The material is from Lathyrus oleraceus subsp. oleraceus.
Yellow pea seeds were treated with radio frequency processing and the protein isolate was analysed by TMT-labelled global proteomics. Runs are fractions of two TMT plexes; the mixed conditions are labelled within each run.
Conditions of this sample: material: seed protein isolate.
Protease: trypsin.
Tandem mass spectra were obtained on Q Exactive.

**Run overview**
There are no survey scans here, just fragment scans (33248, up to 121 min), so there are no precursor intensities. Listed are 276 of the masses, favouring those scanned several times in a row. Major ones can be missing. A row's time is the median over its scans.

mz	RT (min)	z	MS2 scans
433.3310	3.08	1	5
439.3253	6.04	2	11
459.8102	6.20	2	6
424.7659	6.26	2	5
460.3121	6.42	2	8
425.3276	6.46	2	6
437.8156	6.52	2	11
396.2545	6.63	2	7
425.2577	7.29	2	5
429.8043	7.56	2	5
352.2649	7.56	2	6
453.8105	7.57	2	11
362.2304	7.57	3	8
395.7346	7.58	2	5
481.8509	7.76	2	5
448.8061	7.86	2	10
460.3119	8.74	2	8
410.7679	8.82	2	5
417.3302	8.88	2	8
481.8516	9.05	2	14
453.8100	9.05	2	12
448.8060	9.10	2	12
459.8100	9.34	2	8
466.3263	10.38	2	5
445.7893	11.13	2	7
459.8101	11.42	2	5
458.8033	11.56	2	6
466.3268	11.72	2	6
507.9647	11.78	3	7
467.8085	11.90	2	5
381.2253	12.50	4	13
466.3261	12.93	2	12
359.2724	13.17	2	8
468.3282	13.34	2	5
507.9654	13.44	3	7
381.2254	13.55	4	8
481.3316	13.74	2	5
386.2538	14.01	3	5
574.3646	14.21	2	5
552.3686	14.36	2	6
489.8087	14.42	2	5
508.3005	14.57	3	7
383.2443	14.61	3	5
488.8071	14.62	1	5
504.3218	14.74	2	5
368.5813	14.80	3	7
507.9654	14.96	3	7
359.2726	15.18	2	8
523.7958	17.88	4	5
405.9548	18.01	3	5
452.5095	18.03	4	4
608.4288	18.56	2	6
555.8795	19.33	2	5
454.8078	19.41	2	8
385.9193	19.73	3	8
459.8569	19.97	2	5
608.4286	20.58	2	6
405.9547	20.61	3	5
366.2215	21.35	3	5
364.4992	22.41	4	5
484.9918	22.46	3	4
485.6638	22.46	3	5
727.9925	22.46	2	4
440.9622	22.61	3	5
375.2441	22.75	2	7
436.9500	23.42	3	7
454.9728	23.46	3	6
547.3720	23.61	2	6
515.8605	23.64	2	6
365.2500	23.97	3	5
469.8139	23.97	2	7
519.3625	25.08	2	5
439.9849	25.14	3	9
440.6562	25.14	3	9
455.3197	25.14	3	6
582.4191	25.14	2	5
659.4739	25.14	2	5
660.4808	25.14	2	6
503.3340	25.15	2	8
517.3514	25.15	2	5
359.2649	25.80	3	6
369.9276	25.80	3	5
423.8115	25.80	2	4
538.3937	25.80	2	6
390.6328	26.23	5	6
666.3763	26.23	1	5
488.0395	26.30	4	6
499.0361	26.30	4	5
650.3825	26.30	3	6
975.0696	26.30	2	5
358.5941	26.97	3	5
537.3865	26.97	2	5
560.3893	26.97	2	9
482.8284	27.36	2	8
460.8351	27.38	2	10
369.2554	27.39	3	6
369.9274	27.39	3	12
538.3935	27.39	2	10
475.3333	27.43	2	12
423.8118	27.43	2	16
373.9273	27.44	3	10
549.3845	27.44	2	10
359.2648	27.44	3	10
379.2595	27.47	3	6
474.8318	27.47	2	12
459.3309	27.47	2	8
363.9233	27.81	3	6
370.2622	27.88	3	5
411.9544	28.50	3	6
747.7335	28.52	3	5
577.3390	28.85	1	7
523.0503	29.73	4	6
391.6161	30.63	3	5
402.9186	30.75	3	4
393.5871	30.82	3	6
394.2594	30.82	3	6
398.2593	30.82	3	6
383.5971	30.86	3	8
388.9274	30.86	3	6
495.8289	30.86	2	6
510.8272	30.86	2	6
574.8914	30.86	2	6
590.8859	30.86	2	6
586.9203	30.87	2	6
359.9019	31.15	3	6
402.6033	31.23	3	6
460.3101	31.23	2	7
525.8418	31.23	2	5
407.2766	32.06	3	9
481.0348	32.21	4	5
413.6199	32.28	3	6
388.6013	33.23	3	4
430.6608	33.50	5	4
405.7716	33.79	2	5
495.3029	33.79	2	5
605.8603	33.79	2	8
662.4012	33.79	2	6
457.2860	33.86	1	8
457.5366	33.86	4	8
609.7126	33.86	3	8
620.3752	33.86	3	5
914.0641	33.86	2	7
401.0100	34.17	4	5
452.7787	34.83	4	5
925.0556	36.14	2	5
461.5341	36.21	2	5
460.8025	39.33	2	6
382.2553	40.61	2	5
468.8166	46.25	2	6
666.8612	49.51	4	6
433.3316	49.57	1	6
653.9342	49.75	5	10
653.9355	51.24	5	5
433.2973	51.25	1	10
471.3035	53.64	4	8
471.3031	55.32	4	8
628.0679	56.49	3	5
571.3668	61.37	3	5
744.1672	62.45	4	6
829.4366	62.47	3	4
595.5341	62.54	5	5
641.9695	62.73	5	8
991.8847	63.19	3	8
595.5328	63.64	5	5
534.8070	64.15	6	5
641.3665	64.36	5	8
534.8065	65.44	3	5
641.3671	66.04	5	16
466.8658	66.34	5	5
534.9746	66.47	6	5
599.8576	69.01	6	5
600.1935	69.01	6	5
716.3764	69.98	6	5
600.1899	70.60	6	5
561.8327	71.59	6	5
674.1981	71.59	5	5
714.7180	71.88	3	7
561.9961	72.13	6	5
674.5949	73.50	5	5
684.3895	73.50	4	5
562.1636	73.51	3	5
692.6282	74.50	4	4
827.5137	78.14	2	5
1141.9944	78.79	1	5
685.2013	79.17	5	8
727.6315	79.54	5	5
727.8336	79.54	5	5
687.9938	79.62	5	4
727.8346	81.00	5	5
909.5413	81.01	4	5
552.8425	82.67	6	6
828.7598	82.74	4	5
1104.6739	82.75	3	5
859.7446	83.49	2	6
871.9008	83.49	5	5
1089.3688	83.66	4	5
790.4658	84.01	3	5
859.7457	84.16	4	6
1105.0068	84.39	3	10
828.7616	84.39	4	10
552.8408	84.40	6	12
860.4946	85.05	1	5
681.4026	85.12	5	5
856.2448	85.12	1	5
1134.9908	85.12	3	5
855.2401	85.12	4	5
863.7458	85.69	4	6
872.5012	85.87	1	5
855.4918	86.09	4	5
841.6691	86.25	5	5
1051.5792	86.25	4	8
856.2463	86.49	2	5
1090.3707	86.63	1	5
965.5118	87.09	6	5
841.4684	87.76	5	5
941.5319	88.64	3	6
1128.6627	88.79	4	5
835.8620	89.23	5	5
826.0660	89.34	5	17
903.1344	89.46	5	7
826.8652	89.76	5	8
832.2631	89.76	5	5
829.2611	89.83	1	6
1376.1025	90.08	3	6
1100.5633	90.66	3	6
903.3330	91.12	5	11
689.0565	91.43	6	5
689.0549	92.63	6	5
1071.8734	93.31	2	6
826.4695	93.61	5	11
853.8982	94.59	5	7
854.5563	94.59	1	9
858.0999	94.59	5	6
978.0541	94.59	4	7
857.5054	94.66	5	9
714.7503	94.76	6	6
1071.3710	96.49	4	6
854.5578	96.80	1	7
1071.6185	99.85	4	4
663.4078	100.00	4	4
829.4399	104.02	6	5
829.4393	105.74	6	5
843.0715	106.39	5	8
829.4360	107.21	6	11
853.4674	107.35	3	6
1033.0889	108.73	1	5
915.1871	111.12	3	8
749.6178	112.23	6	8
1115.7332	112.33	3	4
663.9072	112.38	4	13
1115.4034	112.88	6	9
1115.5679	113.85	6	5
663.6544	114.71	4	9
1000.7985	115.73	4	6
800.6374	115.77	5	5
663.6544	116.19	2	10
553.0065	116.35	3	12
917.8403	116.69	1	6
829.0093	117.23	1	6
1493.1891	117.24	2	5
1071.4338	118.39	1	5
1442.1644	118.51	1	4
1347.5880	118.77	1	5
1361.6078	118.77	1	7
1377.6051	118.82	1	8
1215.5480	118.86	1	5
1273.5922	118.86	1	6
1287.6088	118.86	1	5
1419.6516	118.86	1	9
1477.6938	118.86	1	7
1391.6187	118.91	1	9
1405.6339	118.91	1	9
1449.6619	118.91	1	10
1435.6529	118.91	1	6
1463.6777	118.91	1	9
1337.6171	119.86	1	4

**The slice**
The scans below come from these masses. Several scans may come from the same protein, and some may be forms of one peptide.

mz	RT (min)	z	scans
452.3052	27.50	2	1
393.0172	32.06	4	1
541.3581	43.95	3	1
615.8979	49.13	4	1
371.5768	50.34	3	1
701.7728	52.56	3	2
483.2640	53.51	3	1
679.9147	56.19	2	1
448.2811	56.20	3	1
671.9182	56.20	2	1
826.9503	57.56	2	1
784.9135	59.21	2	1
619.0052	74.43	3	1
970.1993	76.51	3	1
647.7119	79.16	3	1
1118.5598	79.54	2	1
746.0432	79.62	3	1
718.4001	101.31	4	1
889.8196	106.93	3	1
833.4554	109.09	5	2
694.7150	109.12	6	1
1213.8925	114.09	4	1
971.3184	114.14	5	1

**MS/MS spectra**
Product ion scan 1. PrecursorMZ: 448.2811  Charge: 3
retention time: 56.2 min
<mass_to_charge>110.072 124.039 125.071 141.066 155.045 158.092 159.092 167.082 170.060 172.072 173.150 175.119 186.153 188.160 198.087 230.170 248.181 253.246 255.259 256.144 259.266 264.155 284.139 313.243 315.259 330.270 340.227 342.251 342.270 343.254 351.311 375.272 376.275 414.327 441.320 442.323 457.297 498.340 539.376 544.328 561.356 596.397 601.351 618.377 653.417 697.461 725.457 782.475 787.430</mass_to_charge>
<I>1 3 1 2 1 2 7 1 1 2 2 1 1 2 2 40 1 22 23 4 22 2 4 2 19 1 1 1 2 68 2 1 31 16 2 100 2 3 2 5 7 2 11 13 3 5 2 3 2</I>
Candidate: (+229.16)-LVPWGNAK(+229.16), almost certain
Protein: Gamma-interferon-inducible lysosomal thiol reductase (KIW84_054389, A0A9D4WSX6)
Fragment matches:
159.09,imm W
172.07,int. GN
230.17,tag ion
256.14,int. PW-CO
284.14,int. PW
315.26,a1
343.25,b1
376.28,y1
414.33,a2
442.32,b2
539.38,b3
544.33,y3-NH3
561.36,y3
601.35,y4-NH3
618.38,y4
697.46,a4
725.46,b4
782.48,b5
787.43,y5-NH3

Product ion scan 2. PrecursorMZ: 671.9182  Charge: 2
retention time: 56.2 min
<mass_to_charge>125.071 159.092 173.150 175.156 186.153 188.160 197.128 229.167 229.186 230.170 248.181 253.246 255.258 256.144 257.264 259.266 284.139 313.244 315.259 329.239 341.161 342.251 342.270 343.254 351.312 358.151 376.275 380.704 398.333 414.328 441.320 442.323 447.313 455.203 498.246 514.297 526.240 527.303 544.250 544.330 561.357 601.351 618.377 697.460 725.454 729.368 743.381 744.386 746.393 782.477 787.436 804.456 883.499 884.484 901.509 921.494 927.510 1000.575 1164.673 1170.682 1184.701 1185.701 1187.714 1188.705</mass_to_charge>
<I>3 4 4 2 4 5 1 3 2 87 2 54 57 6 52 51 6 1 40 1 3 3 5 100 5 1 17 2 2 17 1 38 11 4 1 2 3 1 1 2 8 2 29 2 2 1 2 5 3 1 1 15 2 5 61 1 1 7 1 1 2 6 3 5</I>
Same neutral mass as scan 1, at another charge and at about the same time. Shared peaks include scan 1's b1, b2, b4, b5, y1, y3 and y4.
Candidate: (+229.16)-LVPWGNAK(+229.16), almost certain
Protein: Gamma-interferon-inducible lysosomal thiol reductase (KIW84_054389, A0A9D4WSX6)
Fragment matches:
159.09,imm W
197.13,int. VP
230.17,tag ion
256.14,int. PW-CO
284.14,int. PW
315.26,a1
341.16,int. PWG
343.25,b1
358.15,int. WGN
376.28,y1
414.33,a2
442.32,b2
447.31,y2
455.20,int. PWGN
526.24,int. PWGNA
544.33,y3-NH3
561.36,y3
601.35,y4-NH3
618.38,y4
697.46,a4
725.45,b4
782.48,b5
787.44,y5-NH3
804.46,y5
884.48,y6-NH3
901.51,y6
1000.58,y7

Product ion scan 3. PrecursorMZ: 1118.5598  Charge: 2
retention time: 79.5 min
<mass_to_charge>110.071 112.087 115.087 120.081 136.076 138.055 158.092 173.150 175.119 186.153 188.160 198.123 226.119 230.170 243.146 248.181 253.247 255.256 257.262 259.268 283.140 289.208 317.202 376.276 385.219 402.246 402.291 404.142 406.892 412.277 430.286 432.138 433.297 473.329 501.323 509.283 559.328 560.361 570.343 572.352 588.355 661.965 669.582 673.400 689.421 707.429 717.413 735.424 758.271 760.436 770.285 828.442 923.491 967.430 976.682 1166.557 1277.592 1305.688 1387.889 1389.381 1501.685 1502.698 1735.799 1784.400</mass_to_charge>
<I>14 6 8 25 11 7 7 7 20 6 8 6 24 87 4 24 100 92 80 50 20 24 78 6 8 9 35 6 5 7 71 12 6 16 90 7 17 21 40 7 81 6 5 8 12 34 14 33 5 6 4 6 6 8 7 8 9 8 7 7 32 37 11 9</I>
Candidate: [+229.1629]-SLASFPQGC[+45.9877]FYSTAVGGLR, highly likely
Protein: DUF3700 domain-containing protein (KIW84_014940, A0A9D5BPE0)
Fragment matches:
112.09,imm R-NH3
120.08,imm F
136.08,imm Y
158.09,y1-NH3
175.12,y1
198.12,int. PQ-CO
226.12,int. PQ
230.17,tag ion
283.14,int. PQG
289.21,a1
317.20,b1
385.22,y4-NH3
402.25,y4
402.29,a2
412.28,b2-H2O
430.29,b2
432.14,int. PQGC[+45.9877]
473.33,a3
501.32,b3
560.36,a4
570.34,b4-H2O
572.35,y6
588.36,b4
673.40,y7
707.43,a5
717.41,b5-H2O
735.42,b5
760.44,y8
923.49,y9
1166.56,b9
1501.69,y14
1502.70,y14 13C
1735.80,b14

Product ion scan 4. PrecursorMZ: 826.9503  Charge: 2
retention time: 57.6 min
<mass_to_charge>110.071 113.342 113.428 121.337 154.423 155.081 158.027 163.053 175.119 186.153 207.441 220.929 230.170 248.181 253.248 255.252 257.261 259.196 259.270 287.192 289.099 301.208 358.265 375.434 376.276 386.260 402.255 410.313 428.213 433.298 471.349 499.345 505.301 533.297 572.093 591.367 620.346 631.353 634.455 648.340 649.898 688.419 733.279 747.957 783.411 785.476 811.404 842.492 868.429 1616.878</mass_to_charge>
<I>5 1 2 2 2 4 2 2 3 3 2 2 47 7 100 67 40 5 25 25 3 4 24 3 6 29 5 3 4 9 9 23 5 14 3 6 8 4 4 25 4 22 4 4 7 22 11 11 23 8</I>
Candidate: [+229.1629]-GVLC[+45.9877]YGPPGTGK[+229.1629], highly likely
Protein: 26S proteasome regulatory subunit 7 (KIW84_045619, A0A9D4XKM9)
Fragment matches:
230.17,tag ion
259.20,a1
287.19,b1
358.27,a2
376.28,y1
386.26,b2
433.30,y2
471.35,a3
499.35,b3
591.37,y4
620.35,a4
648.34,b4
688.42,y5
783.41,a5
785.48,y6
811.40,b5
842.49,y7
868.43,b6

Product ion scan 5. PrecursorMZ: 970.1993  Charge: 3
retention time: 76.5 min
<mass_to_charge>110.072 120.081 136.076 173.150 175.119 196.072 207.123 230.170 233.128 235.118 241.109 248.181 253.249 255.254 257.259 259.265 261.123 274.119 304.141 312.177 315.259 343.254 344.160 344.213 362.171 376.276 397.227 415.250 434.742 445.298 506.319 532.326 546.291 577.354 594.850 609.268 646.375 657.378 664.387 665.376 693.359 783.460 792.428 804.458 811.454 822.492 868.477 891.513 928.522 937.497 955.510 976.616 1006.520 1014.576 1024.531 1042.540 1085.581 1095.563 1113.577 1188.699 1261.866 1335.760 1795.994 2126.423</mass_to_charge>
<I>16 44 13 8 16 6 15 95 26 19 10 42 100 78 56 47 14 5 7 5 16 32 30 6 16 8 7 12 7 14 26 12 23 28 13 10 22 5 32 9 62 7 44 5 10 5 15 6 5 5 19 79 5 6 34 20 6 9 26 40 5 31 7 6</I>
Candidate: (+229.16)-IYASFGSSAPYTVFPDSK(+229.16)PFLR, almost certain
Protein: Haloacid dehalogenase-like hydrolase domain-containing protein 3 (KIW84_014187, A0A9D5BM27)
Fragment matches:
120.08,imm F
136.08,imm Y
175.12,y1
230.17,tag ion
315.26,a1
343.25,b1
344.16,int. PYT-H2O
362.17,int. PYT
445.30,y5++
506.32,b2
532.33,y4
577.35,b3
594.85,y8++
646.38,b4-H2O
657.38,int. PDSK(+229.16)
664.39,b4
783.46,a5
811.45,b5
868.48,b6
937.50,b7-H2O
955.51,b7
976.62,y6
1024.53,b8-H2O
1042.54,b8
1085.58,a9
1095.56,b9-H2O
1113.58,b9
1188.70,y8
1335.76,y9
1795.99,y13

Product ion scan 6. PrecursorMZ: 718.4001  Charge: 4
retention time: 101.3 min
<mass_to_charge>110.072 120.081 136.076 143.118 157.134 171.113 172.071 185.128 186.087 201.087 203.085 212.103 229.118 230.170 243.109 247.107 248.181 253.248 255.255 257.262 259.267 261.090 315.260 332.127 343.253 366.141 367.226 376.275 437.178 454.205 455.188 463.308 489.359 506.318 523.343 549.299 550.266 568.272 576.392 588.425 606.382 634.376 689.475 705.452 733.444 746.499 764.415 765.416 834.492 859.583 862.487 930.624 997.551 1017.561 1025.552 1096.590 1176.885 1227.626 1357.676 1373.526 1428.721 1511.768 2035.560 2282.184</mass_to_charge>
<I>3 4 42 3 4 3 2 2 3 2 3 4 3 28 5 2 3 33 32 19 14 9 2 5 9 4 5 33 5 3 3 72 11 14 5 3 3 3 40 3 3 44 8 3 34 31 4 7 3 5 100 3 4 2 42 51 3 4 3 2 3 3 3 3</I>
Candidate: (+229.16)-LYQVEYAMEAIGNAGTAIGILSK(+229.16), almost certain
Protein: Proteasome subunit alpha type (KIW84_024936, A0A9D4YI37)
Fragment matches:
136.08,imm Y
143.12,int. IG-CO
157.13,int. AI-CO
171.11,int. IG
172.07,int. GN
185.13,int. AI
186.09,int. NA
201.09,int. EA
203.09,int. AM
229.12,int. VE
230.17,tag ion
243.11,int. GNA
261.09,int. ME
315.26,a1
332.13,int. AME
343.25,b1
376.28,y1
463.31,y2
506.32,b2
576.39,y3
606.38,a3
634.38,b3
689.48,y4
705.45,a4
733.44,b4
746.50,y5
834.49,a5
859.58,y6
862.49,b5
930.62,y7
997.55,a6
1025.55,b6
1096.59,b7
1227.63,b8

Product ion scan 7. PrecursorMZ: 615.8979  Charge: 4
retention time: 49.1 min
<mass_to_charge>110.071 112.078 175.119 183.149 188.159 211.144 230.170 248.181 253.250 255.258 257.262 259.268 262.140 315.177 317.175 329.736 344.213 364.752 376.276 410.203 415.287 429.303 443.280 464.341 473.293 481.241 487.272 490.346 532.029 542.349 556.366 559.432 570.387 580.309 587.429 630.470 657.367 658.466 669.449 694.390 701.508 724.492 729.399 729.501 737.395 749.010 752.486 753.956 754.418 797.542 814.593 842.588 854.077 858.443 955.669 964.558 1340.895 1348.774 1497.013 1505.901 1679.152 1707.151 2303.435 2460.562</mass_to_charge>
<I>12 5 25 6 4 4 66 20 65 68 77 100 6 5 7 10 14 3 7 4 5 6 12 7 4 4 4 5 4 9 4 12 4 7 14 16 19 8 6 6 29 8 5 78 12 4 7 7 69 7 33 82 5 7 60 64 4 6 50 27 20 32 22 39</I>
Candidate: (+229.16)-K(+229.16)AALLPSK(+229.16)PLPPSQAVR, almost certain
Protein: Hyaluronan/mRNA-binding protein domain-containing protein (KIW84_046335, A0A9D5AT22)
Fragment matches:
175.12,y1
183.15,int. LP-CO
211.14,int. LP
230.17,tag ion
329.74,b2++
410.20,int. PPSQ
481.24,int. PPSQA
532.03,b9+++
542.35,int. PSK(+229.16)
559.43,a1
570.39,b7++
580.31,int. PPSQAV
587.43,b1
630.47,a2
657.37,y6
658.47,b2
701.51,a3
729.50,b3
737.40,y7-NH3
749.01,b8++
752.49,int. PSK(+229.16)PL
754.42,y7
797.54,b9++
814.59,a4
842.59,b4
854.08,b10++
955.67,b5
964.56,y9
1497.01,b8
1505.90,y12
1679.15,a10
1707.15,b10
2460.56,parent

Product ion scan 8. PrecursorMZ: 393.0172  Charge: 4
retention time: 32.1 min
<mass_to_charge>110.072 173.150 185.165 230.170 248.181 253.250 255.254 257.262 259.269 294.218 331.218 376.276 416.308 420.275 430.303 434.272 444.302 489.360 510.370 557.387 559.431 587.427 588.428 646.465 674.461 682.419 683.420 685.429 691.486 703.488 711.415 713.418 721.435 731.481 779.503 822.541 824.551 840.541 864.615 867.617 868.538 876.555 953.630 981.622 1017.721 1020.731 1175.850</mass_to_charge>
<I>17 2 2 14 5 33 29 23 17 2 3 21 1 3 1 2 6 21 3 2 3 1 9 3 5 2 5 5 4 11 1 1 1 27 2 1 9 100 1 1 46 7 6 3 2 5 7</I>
Candidate: (+229.16)-K(+229.16)SGHIVIK(+229.16), almost certain
Protein: Eukaryotic translation initiation factor 5A (KIW84_041609, A0A9D4XAK2)
Fragment matches:
110.07,imm H
230.17,tag ion
294.22,b1++
376.28,y1
489.36,y2
559.43,a1
587.43,b1
588.43,y3
646.47,a2
674.46,b2
703.49,a3
731.48,b3
840.54,a4
868.54,b4
953.63,a5
981.62,b5

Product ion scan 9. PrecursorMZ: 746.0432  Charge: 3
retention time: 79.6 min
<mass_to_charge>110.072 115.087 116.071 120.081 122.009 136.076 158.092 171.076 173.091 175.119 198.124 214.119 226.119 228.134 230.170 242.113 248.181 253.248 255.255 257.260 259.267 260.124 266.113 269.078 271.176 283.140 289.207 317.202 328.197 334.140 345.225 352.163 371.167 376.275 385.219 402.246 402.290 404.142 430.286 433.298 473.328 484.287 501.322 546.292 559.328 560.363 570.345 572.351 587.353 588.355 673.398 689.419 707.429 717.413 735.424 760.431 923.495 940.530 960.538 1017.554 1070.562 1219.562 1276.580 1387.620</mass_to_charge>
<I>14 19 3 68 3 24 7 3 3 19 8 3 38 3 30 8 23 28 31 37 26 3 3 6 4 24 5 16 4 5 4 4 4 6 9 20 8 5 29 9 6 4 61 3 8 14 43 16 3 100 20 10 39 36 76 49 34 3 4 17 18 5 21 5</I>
Same neutral mass as scan 3, in a different charge state and at about the same time. The peaks in common include that scan's b4, b5, y1, y4, y6, y7, y8 and y9.
Candidate: [+229.1629]-SLASFPQGC[+45.9877]FYSTAVGGLR, highly likely
Protein: DUF3700 domain-containing protein (KIW84_014940, A0A9D5BPE0)
Fragment matches:
120.08,imm F
136.08,imm Y
158.09,y1-NH3
173.09,int. TA
175.12,y1
198.12,int. PQ-CO
214.12,int. VGG
226.12,int. PQ
228.13,int. AVG
230.17,tag ion
242.11,int. STA-H2O
260.12,int. STA
271.18,y2-NH3
283.14,int. PQG
289.21,a1
317.20,b1
328.20,y3-NH3
345.23,y3
385.22,y4-NH3
402.25,y4
402.29,a2
430.29,b2
473.33,a3
484.29,y5-NH3
501.32,b3
560.36,a4
570.35,b4-H2O
572.35,y6
588.36,b4
673.40,y7
707.43,a5
717.41,b5-H2O
735.42,b5
760.43,y8
923.50,y9
960.54,b7
1017.55,b8
1070.56,y10
1219.56,y11
1276.58,y12
1387.62,y13-NH3

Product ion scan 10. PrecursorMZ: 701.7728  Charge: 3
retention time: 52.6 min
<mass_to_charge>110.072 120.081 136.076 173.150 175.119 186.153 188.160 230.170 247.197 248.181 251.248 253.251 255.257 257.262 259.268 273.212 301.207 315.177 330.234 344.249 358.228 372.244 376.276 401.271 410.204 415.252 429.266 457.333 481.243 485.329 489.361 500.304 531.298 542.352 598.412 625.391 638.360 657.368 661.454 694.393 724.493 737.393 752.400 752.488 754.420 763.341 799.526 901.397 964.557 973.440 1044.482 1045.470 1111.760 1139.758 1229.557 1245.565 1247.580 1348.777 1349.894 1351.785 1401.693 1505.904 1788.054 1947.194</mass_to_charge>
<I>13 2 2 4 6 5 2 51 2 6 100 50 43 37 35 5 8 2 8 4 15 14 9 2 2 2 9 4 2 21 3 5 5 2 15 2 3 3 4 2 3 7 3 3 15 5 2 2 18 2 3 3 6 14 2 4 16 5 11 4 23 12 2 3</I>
Relative to scan 7, the neutral mass is about 357.27 Da lighter. Recurring here: that scan's y1, y6, y7, y9 and y12. Moved by the same mass: scan 7's b2 to 301.21 (b1 here), b3 to 372.24 (b2 here), b4 to 485.33 (b3 here), b5 to 598.41 (b4 here), b8 to 1139.76 (b7 here).
Candidate: (+229.16)-AALLPSK(+229.16)PLPPSQAVR, almost certain
Protein: Hyaluronan/mRNA-binding protein domain-containing protein (KIW84_046335, A0A9D5AT22)
Fragment matches:
175.12,y1
230.17,tag ion
273.21,a1
301.21,b1
344.25,a2
372.24,b2
410.20,int. PPSQ
457.33,a3
481.24,int. PPSQA
485.33,b3
542.35,int. PSK(+229.16)
598.41,b4
657.37,y6
737.39,y7-NH3
752.49,int. PSK(+229.16)PL
754.42,y7
964.56,y9
1111.76,a7
1139.76,b7
1349.89,b9
1505.90,y12

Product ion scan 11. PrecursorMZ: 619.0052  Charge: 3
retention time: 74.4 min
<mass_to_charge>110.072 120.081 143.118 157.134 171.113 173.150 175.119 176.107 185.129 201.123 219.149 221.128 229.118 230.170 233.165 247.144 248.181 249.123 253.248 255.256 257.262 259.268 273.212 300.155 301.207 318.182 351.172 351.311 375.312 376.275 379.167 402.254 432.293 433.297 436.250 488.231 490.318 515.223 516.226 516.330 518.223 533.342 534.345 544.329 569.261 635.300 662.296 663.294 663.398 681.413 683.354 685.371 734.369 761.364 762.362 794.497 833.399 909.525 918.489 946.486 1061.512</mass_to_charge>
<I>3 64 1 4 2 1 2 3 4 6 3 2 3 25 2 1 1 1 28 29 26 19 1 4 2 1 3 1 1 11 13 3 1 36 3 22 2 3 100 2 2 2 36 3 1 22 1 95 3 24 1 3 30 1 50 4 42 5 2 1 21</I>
Candidate: [+229.1629]-C[+45.9877]HFVAIDIFTGK[+229.1629], highly likely
Protein: Eukaryotic translation initiation factor 5A (KIW84_041609, A0A9D4XAK2)
Fragment matches:
110.07,imm H
120.08,imm F
143.12,int. VA-CO
157.13,int. AI-CO
171.11,int. VA
185.13,int. AI
201.12,int. ID-CO
219.15,int. FV-CO
221.13,int. FT-CO
229.12,int. ID
230.17,tag ion
247.14,int. FV
249.12,int. FT
300.16,int. AID
318.18,int. FVA
351.17,a1
376.28,y1
379.17,b1
433.30,y2
488.23,a2
516.23,b2
516.33,y3-H2O
534.35,y3
635.30,a3
663.29,b3
663.40,y4-H2O
681.41,y4
734.37,a4
762.36,b4
794.50,y5
833.40,b5
909.53,y6
918.49,a6
946.49,b6
1061.51,b7

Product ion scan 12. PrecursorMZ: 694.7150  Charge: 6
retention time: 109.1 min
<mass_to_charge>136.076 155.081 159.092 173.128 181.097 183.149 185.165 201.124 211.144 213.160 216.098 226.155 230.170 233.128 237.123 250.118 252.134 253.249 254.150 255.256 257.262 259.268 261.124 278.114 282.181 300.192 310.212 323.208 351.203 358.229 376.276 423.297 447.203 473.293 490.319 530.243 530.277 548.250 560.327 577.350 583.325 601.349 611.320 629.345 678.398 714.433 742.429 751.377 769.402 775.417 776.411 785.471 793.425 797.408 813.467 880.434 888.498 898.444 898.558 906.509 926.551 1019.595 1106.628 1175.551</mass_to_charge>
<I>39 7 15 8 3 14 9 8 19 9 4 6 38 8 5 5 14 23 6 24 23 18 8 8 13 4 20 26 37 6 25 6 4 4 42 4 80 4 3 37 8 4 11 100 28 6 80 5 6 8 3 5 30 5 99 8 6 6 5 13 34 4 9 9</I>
Candidate: (+229.16)-QGDVIAIPPGVPYWTYNYGNTPLVIVSLLDTSNK(+229.16), about even
Fragment matches:
136.08,imm Y
155.08,int. PG
159.09,imm W
173.13,int. SL-CO
183.15,int. IP-CO
185.17,int. VI-CO
201.12,int. SL
211.14,int. IP
213.16,int. VI
216.10,int. NT
230.17,tag ion
233.13,int. PY-CO
250.12,int. YN-CO
252.13,int. PPG
254.15,int. PGV
261.12,int. PY
278.11,int. YN
282.18,int. AIP
300.19,int. IVS
310.21,int. PLV
351.20,int. PPGV
358.23,b1
376.28,y1
423.30,int. PLVI
447.20,int. PYW
473.29,y2-NH3
490.32,y2
530.28,b3
548.25,int. PYWT
560.33,y3-NH3
577.35,y3
601.35,a4
611.32,int. PPGVPY
629.35,b4
678.40,y4
714.43,a5
742.43,b5
775.42,y5-H2O
785.47,a6
793.43,y5
813.47,b6
888.50,y6-H2O
898.56,a7
906.51,y6
926.55,b7
1019.60,y7
1106.63,y8

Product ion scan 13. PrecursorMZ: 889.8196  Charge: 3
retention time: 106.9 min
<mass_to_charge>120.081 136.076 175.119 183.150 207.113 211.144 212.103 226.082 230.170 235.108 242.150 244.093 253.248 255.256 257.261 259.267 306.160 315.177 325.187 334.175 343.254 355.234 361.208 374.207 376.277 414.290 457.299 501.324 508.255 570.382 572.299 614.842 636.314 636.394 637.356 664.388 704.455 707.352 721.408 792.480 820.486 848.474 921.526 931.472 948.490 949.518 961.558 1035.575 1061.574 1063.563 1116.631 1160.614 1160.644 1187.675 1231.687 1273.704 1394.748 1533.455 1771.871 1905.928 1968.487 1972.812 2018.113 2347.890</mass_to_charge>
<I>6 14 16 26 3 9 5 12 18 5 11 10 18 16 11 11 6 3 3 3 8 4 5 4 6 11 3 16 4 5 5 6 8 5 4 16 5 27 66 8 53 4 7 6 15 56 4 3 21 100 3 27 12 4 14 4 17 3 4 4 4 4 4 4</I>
Candidate: (+229.16)-LASYGVENPIYAVIQLAQTTMR, almost certain
Protein: Band 7 domain-containing protein (KIW84_052216, A0A9D5AEM3)
Fragment matches:
136.08,imm Y
175.12,y1
183.15,int. PI-CO
207.11,int. YA-CO
211.14,int. PI
212.10,int. NP
226.08,int. EN-H2O
230.17,tag ion
235.11,int. YA
242.15,int. IQ
244.09,int. EN
306.16,y2
325.19,int. NPI
334.18,int. YAV
343.25,b1
355.23,int. IQL
374.21,int. PIY
414.29,b2
501.32,b3
508.26,y4
636.31,y5
636.39,a4
664.39,b4
707.35,y6
721.41,b5
921.53,a7
931.47,y8-NH3
948.49,y8
949.52,b7
1035.58,a8
1061.57,y9
1063.56,b8
1160.61,b9
1160.64,y10
1231.69,y11
1273.70,b10
1394.75,y12

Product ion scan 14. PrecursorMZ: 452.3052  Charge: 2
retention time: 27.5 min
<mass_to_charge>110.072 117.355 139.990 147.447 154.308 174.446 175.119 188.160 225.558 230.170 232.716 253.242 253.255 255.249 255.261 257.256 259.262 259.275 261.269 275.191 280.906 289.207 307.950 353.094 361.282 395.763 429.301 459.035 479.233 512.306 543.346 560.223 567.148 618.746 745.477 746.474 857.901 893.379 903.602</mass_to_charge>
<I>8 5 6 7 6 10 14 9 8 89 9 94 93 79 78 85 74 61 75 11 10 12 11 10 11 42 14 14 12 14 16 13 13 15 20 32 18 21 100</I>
Candidate: unassigned

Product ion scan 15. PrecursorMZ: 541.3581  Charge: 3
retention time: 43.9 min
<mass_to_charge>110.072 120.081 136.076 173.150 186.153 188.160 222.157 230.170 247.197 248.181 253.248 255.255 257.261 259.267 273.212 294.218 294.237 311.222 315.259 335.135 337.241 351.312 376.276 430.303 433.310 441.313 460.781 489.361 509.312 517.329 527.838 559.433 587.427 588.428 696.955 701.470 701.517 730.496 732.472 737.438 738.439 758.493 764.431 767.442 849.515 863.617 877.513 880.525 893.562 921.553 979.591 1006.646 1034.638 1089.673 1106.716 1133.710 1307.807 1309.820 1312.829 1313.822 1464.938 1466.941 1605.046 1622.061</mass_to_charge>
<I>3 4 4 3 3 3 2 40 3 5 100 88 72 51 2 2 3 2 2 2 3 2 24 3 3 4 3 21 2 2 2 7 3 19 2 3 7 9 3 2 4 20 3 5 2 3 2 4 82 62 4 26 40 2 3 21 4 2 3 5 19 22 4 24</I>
Candidate: (+229.16)-K(+229.16)NGYIVIK(+229.16), almost certain
Protein: a variant or close relative of Eukaryotic translation initiation factor 5A (KIW84_041609, A0A9D4XAK2)
Fragment matches:
136.08,imm Y
230.17,tag ion
294.22,b1++
335.14,int. NGY
376.28,y1
489.36,y2
509.31,b5-NH3++
559.43,a1
587.43,b1
588.43,y3
701.47,b2
701.52,y4
730.50,a3
758.49,b3
893.56,a4
921.55,b4
1006.65,a5
1034.64,b5
1133.71,b6
1622.06,parent

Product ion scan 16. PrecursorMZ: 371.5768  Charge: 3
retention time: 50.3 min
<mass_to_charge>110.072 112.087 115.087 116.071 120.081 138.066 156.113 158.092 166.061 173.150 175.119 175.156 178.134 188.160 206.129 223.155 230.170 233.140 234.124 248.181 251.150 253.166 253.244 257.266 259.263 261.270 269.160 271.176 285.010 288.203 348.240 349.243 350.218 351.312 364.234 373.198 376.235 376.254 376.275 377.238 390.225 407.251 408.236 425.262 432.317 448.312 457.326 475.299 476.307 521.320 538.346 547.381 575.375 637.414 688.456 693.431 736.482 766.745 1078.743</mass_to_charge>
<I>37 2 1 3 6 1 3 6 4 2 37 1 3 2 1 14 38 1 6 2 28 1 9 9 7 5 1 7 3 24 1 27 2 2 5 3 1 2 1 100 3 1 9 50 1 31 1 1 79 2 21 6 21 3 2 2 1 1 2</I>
Candidate: (+229.16)-FVVLHLR, almost certain
Protein: O-fucosyltransferase family protein (KIW84_022988, A0A9D4YDU1)
Fragment matches:
110.07,imm H
112.09,imm R-NH3
120.08,imm F
158.09,y1-NH3
175.12,y1
223.16,int. LH-CO
230.17,tag ion
251.15,int. LH
271.18,y2-NH3
288.20,y2
349.24,a1
350.22,int. VLH
364.23,int. LHL
377.24,b1
407.25,y3-H2O
408.24,y3-NH3
425.26,y3
448.31,a2
476.31,b2
521.32,y4-NH3
538.35,y4
547.38,a3
575.38,b3
637.41,y5
688.46,b4
736.48,y6

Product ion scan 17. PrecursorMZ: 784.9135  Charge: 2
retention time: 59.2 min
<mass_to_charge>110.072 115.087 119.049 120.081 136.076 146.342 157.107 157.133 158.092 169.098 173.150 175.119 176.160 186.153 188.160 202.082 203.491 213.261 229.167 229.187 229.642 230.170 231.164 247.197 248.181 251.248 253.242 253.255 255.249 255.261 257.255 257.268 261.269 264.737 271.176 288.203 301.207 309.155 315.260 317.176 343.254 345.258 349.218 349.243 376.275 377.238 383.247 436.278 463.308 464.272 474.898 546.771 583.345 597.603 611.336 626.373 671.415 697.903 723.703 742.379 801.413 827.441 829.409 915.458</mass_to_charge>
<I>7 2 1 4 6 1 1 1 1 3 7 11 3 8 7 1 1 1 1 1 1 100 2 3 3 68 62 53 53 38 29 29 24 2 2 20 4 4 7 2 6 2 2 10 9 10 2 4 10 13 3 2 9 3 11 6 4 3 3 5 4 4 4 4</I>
Candidate: (+229.16)-FSFMSNYSK(+229.16), highly likely
Protein: Succinate dehydrogenase (KIW84_073334, A0A9D4VNJ4)
Fragment matches:
120.08,imm F
136.08,imm Y
230.17,tag ion
349.24,a1
376.28,y1
377.24,b1
436.28,a2
463.31,y2
464.27,b2
583.35,a3
611.34,b3
626.37,y3
742.38,b4
801.41,a5
827.44,y5
829.41,b5

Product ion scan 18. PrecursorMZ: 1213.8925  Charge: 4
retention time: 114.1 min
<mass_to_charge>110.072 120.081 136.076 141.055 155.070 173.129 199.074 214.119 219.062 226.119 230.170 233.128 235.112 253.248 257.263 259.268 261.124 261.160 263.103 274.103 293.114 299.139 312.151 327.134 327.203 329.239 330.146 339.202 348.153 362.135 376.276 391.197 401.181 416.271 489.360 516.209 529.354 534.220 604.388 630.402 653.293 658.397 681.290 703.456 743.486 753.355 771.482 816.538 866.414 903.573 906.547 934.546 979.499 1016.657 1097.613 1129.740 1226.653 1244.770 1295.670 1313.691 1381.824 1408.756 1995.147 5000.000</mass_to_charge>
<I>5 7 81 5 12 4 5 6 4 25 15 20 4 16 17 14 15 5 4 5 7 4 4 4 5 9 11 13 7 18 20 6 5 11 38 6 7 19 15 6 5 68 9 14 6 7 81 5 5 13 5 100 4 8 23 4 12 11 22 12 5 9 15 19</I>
Candidate: [+229.1629]-VSLELYYESLC[+45.9877]PYSADFIVNYLPQIFQHDLLSIVDLK[+229.1629], highly likely
Protein: Gamma-interferon-inducible lysosomal thiol reductase (KIW84_054389, A0A9D4WSX6)
Fragment matches:
110.07,imm H
120.08,imm F
136.08,imm Y
214.12,int. VN
226.12,int. PQ
230.17,tag ion
233.13,int. PY-CO
261.12,int. PY
261.16,int. FI
263.10,int. DF
274.10,int. SAD
293.11,int. YE
299.14,int. YY-CO
327.13,int. YY
327.20,int. IVN
329.24,b1
330.15,int. PYS-H2O
339.20,int. LPQ
348.15,int. PYS
376.28,y1
391.20,int. NYL
416.27,b2
489.36,y2
529.35,b3
534.22,int. PYSAD
604.39,y3
630.40,a4
658.40,b4
681.29,int. PYSADF
703.46,y4
743.49,a5
771.48,b5
816.54,y5
903.57,y6
906.55,a6
934.55,b6
1016.66,y7
1097.61,b7
1129.74,y8
1226.65,b8
1244.77,y9
1295.67,b9-H2O
1313.69,b9
1381.82,y10
1408.76,b10-H2O
1995.15,y15

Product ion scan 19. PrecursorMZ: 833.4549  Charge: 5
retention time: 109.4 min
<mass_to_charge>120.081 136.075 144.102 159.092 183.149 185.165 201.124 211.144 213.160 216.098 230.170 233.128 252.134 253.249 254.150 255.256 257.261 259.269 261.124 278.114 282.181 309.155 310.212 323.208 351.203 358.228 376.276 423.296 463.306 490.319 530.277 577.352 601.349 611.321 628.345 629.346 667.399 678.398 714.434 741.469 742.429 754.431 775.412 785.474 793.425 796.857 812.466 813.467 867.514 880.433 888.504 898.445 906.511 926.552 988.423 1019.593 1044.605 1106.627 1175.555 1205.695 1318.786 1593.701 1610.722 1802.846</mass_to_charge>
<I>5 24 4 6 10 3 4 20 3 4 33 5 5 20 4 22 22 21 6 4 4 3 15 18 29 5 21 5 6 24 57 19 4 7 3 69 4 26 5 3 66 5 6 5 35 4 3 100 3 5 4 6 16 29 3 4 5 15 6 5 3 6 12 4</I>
Candidate: (+229.16)-QGDVIAIPPGVPYWTYNYGNTPLVIVSLLDTSNK(+229.16), about even
Fragment matches:
136.08,imm Y
159.09,imm W
183.15,int. IP-CO
185.17,int. VI-CO
201.12,int. SL
211.14,int. IP
213.16,int. VI
216.10,int. NT
230.17,tag ion
233.13,int. PY-CO
252.13,int. PPG
254.15,int. PGV
261.12,int. PY
278.11,int. YN
282.18,int. AIP
310.21,int. PLV
351.20,int. PPGV
358.23,b1
376.28,y1
423.30,int. PLVI
490.32,y2
530.28,b3
577.35,y3
601.35,a4
611.32,int. PPGVPY
629.35,b4
678.40,y4
714.43,a5
742.43,b5
775.41,y5-H2O
785.47,a6
793.43,y5
813.47,b6
888.50,y6-H2O
906.51,y6
926.55,b7
1019.59,y7
1106.63,y8
1205.70,y9
1318.79,y10

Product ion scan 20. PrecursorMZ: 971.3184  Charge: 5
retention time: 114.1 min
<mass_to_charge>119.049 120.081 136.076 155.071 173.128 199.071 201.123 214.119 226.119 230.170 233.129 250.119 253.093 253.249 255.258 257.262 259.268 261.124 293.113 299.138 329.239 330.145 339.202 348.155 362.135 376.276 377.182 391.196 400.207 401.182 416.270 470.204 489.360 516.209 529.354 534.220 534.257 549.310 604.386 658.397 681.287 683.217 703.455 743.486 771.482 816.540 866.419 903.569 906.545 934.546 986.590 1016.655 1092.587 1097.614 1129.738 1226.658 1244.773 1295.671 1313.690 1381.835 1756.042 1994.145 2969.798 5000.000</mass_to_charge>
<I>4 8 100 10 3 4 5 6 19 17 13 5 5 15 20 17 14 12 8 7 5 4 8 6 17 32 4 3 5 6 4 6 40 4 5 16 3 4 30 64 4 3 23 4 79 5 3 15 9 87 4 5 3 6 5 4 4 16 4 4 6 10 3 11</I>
The same neutral mass as scan 18, at another charge and at about the same time. The peaks in common include that scan's y3, y4, y5, y6, y7, y8, y9 and y10.
Candidate: [+229.1629]-VSLELYYESLC[+45.9877]PYSADFIVNYLPQIFQHDLLSIVDLK[+229.1629], highly likely
Protein: Gamma-interferon-inducible lysosomal thiol reductase (KIW84_054389, A0A9D4WSX6)
Fragment matches:
120.08,imm F
136.08,imm Y
173.13,int. SL-CO
201.12,int. SL
214.12,int. VN
226.12,int. PQ
230.17,tag ion
233.13,int. PY-CO
253.09,int. HD
261.12,int. PY
293.11,int. YE
329.24,b1
330.15,int. PYS-H2O
339.20,int. LPQ
348.16,int. PYS
376.28,y1
377.18,int. VNY
391.20,int. NYL
416.27,b2
489.36,y2
529.35,b3
534.22,int. PYSAD
604.39,y3
658.40,b4
681.29,int. PYSADF
703.46,y4
743.49,a5
771.48,b5
816.54,y5
903.57,y6
906.55,a6
934.55,b6
1016.66,y7
1097.61,b7
1129.74,y8
1226.66,b8
1244.77,y9
1295.67,b9-H2O
1313.69,b9
1381.84,y10

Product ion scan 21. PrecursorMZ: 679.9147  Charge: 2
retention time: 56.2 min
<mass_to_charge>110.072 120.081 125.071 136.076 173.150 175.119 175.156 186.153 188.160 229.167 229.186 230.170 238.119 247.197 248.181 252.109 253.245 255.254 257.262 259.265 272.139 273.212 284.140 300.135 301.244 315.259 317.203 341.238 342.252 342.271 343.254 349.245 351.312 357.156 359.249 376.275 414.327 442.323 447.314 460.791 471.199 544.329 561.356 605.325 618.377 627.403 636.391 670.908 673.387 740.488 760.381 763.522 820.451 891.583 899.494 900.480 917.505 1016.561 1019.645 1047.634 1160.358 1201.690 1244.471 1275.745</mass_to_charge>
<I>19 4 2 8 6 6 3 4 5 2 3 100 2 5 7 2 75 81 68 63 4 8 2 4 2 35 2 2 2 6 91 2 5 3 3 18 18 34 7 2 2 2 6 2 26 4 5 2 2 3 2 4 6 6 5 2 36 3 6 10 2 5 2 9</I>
Compared with scan 2, the neutral mass is about 15.99 Da heavier. Recurring here: that scan's b1, b2, y1, y2, y3 and y4. Moved by the same mass: scan 2's y5 to 820.45, y6 to 917.51.
Candidate: (+229.16)-LVPW(+15.99)GNAK(+229.16), more likely than not
Protein: Gamma-interferon-inducible lysosomal thiol reductase (KIW84_054389, A0A9D4WSX6), if the peptide is right
Fragment matches:
230.17,tag ion
315.26,a1
343.25,b1
357.16,int. PW(+15.99)G
359.25,y1-NH3
376.28,y1
414.33,a2
442.32,b2
447.31,y2
471.20,int. PW(+15.99)GN
544.33,y3-NH3
561.36,y3
618.38,y4
670.91,parent-H2O++
820.45,y5
900.48,y6-NH3
917.51,y6

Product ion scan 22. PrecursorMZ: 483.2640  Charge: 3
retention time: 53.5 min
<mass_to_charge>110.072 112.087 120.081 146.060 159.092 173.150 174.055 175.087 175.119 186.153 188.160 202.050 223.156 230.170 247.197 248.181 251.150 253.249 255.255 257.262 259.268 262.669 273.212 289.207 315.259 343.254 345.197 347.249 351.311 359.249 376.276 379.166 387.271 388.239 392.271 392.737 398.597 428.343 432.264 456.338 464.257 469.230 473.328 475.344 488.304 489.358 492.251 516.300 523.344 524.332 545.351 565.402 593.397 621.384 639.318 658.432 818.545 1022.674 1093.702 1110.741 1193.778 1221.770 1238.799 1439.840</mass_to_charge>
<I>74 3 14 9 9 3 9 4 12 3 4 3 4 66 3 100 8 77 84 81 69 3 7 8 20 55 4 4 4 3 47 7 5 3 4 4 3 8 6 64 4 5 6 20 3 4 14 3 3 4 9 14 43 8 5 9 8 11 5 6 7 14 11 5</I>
Candidate: [+229.1629]-C[+45.9877]LFTSPHLVR, more likely than not
Protein: Catalyzes methyl transfer from S-methylmethionine (SMM) to adenosyl-L-homocysteine (AdoMet) (KIW84_065574, A0A9D4WH87), if the peptide is right
Fragment matches:
110.07,imm H
112.09,imm R-NH3
120.08,imm F
175.12,y1
230.17,tag ion
262.67,y4++
379.17,b1
387.27,y3
464.26,a2
492.25,b2
524.33,y4
621.38,y5
639.32,b3

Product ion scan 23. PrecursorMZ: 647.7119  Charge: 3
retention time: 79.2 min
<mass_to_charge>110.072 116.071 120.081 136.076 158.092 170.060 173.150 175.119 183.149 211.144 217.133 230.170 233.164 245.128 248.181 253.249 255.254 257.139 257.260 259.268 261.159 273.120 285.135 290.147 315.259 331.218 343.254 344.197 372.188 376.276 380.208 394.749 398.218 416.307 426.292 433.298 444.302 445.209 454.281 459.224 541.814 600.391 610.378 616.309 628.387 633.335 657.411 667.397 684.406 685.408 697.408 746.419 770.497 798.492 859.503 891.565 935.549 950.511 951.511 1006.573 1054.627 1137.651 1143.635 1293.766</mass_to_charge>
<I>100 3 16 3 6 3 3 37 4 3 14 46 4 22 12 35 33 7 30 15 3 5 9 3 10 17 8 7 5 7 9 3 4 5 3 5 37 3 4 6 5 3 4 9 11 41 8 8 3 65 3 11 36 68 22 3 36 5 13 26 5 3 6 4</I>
Candidate: (+229.16)-TLPSGIHFLIPFVDR, almost certain
Protein: Band 7 domain-containing protein (KIW84_052216, A0A9D5AEM3)
Fragment matches:
110.07,imm H
120.08,imm F
158.09,y1-NH3
175.12,y1
183.15,int. LP-CO
211.14,int. LP
217.13,int. PF-CO
230.17,tag ion
233.16,int. FL-CO
245.13,int. PF
257.14,int. HF-CO
261.16,int. FL
273.12,y2-NH3
285.14,int. HF
290.15,y2
331.22,b1
344.20,int. PFV
372.19,y3-NH3
398.22,int. IHF
416.31,a2
426.29,b2-H2O
444.30,b2
459.22,int. PFVD
541.81,b8++
600.39,a4
610.38,b4-H2O
616.31,y5-NH3
628.39,b4
633.34,y5
657.41,a5
667.40,b5-H2O
685.41,b5
746.42,y6
770.50,a6
798.49,b6
859.50,y7
935.55,b7
1006.57,y8
1143.64,y9

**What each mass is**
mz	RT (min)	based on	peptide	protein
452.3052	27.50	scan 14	unknown	-
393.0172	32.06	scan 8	(+229.16)-K(+229.16)SGHIVIK(+229.16)	Eukaryotic translation initiation factor 5A (A0A9D4XAK2)
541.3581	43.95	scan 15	(+229.16)-K(+229.16)NGYIVIK(+229.16)	a variant or close relative of Eukaryotic translation initiation factor 5A (A0A9D4XAK2)
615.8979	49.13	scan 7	(+229.16)-K(+229.16)AALLPSK(+229.16)PLPPSQAVR	Hyaluronan/mRNA-binding protein domain-containing protein (A0A9D5AT22)
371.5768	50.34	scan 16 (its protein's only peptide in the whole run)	(+229.16)-FVVLHLR	O-fucosyltransferase family protein (A0A9D4YDU1) (rests on one peptide)
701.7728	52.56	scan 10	(+229.16)-AALLPSK(+229.16)PLPPSQAVR	Hyaluronan/mRNA-binding protein domain-containing protein (A0A9D5AT22)
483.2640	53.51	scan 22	[+229.1629]-C[+45.9877]LFTSPHLVR (uncertain)	Catalyzes methyl transfer from S-methylmethionine (SMM) to adenosyl-L-homocysteine (AdoMet) (A0A9D4WH87), if the peptide is right
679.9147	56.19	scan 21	(+229.16)-LVPW(+15.99)GNAK(+229.16) (uncertain)	Gamma-interferon-inducible lysosomal thiol reductase (A0A9D4WSX6), if the peptide is right
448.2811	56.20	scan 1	(+229.16)-LVPWGNAK(+229.16)	Gamma-interferon-inducible lysosomal thiol reductase (A0A9D4WSX6)
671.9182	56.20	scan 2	(+229.16)-LVPWGNAK(+229.16)	Gamma-interferon-inducible lysosomal thiol reductase (A0A9D4WSX6)
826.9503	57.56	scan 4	[+229.1629]-GVLC[+45.9877]YGPPGTGK[+229.1629]	26S proteasome regulatory subunit 7 (A0A9D4XKM9)
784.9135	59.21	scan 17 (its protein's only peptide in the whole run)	(+229.16)-FSFMSNYSK(+229.16)	Succinate dehydrogenase (A0A9D4VNJ4) (rests on one peptide)
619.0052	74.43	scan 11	[+229.1629]-C[+45.9877]HFVAIDIFTGK[+229.1629]	Eukaryotic translation initiation factor 5A (A0A9D4XAK2)
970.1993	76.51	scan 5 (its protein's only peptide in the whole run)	(+229.16)-IYASFGSSAPYTVFPDSK(+229.16)PFLR	Haloacid dehalogenase-like hydrolase domain-containing protein 3 (A0A9D5BM27) (rests on one peptide)
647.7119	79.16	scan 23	(+229.16)-TLPSGIHFLIPFVDR	Band 7 domain-containing protein (A0A9D5AEM3)
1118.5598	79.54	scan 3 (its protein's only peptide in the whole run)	[+229.1629]-SLASFPQGC[+45.9877]FYSTAVGGLR	DUF3700 domain-containing protein (A0A9D5BPE0) (rests on one peptide)
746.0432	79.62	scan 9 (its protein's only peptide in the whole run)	[+229.1629]-SLASFPQGC[+45.9877]FYSTAVGGLR	DUF3700 domain-containing protein (A0A9D5BPE0) (rests on one peptide)
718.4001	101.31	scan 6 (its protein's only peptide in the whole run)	(+229.16)-LYQVEYAMEAIGNAGTAIGILSK(+229.16)	Proteasome subunit alpha type (A0A9D4YI37) (rests on one peptide)
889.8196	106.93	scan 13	(+229.16)-LASYGVENPIYAVIQLAQTTMR	Band 7 domain-containing protein (A0A9D5AEM3)
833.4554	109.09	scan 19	(+229.16)-QGDVIAIPPGVPYWTYNYGNTPLVIVSLLDTSNK(+229.16) (only a guess)	-
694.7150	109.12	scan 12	(+229.16)-QGDVIAIPPGVPYWTYNYGNTPLVIVSLLDTSNK(+229.16) (only a guess)	-
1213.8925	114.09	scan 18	[+229.1629]-VSLELYYESLC[+45.9877]PYSADFIVNYLPQIFQHDLLSIVDLK[+229.1629]	Gamma-interferon-inducible lysosomal thiol reductase (A0A9D4WSX6)
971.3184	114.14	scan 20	[+229.1629]-VSLELYYESLC[+45.9877]PYSADFIVNYLPQIFQHDLLSIVDLK[+229.1629]	Gamma-interferon-inducible lysosomal thiol reductase (A0A9D4WSX6)

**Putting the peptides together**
- Scans 1, 2, 18 and 20: 2 peptides of Gamma-interferon-inducible lysosomal thiol reductase (KIW84_054389, A0A9D4WSX6). These scans cover residues 31-75 of its 257 residues. Scan 21 may belong here too.
- Scans 7 and 10: 2 peptides of Hyaluronan/mRNA-binding protein domain-containing protein (KIW84_046335, A0A9D5AT22). These scans cover residues 50-66 of its 378 residues.
- Scans 8, 11 and 15: 3 peptides of Eukaryotic translation initiation factor 5A (KIW84_041609, A0A9D4XAK2) or of its close relatives.
- Scans 13 and 23: 2 peptides of Band 7 domain-containing protein (KIW84_052216, A0A9D5AEM3). These scans cover residues 86-100 and 142-163 of its 409 residues.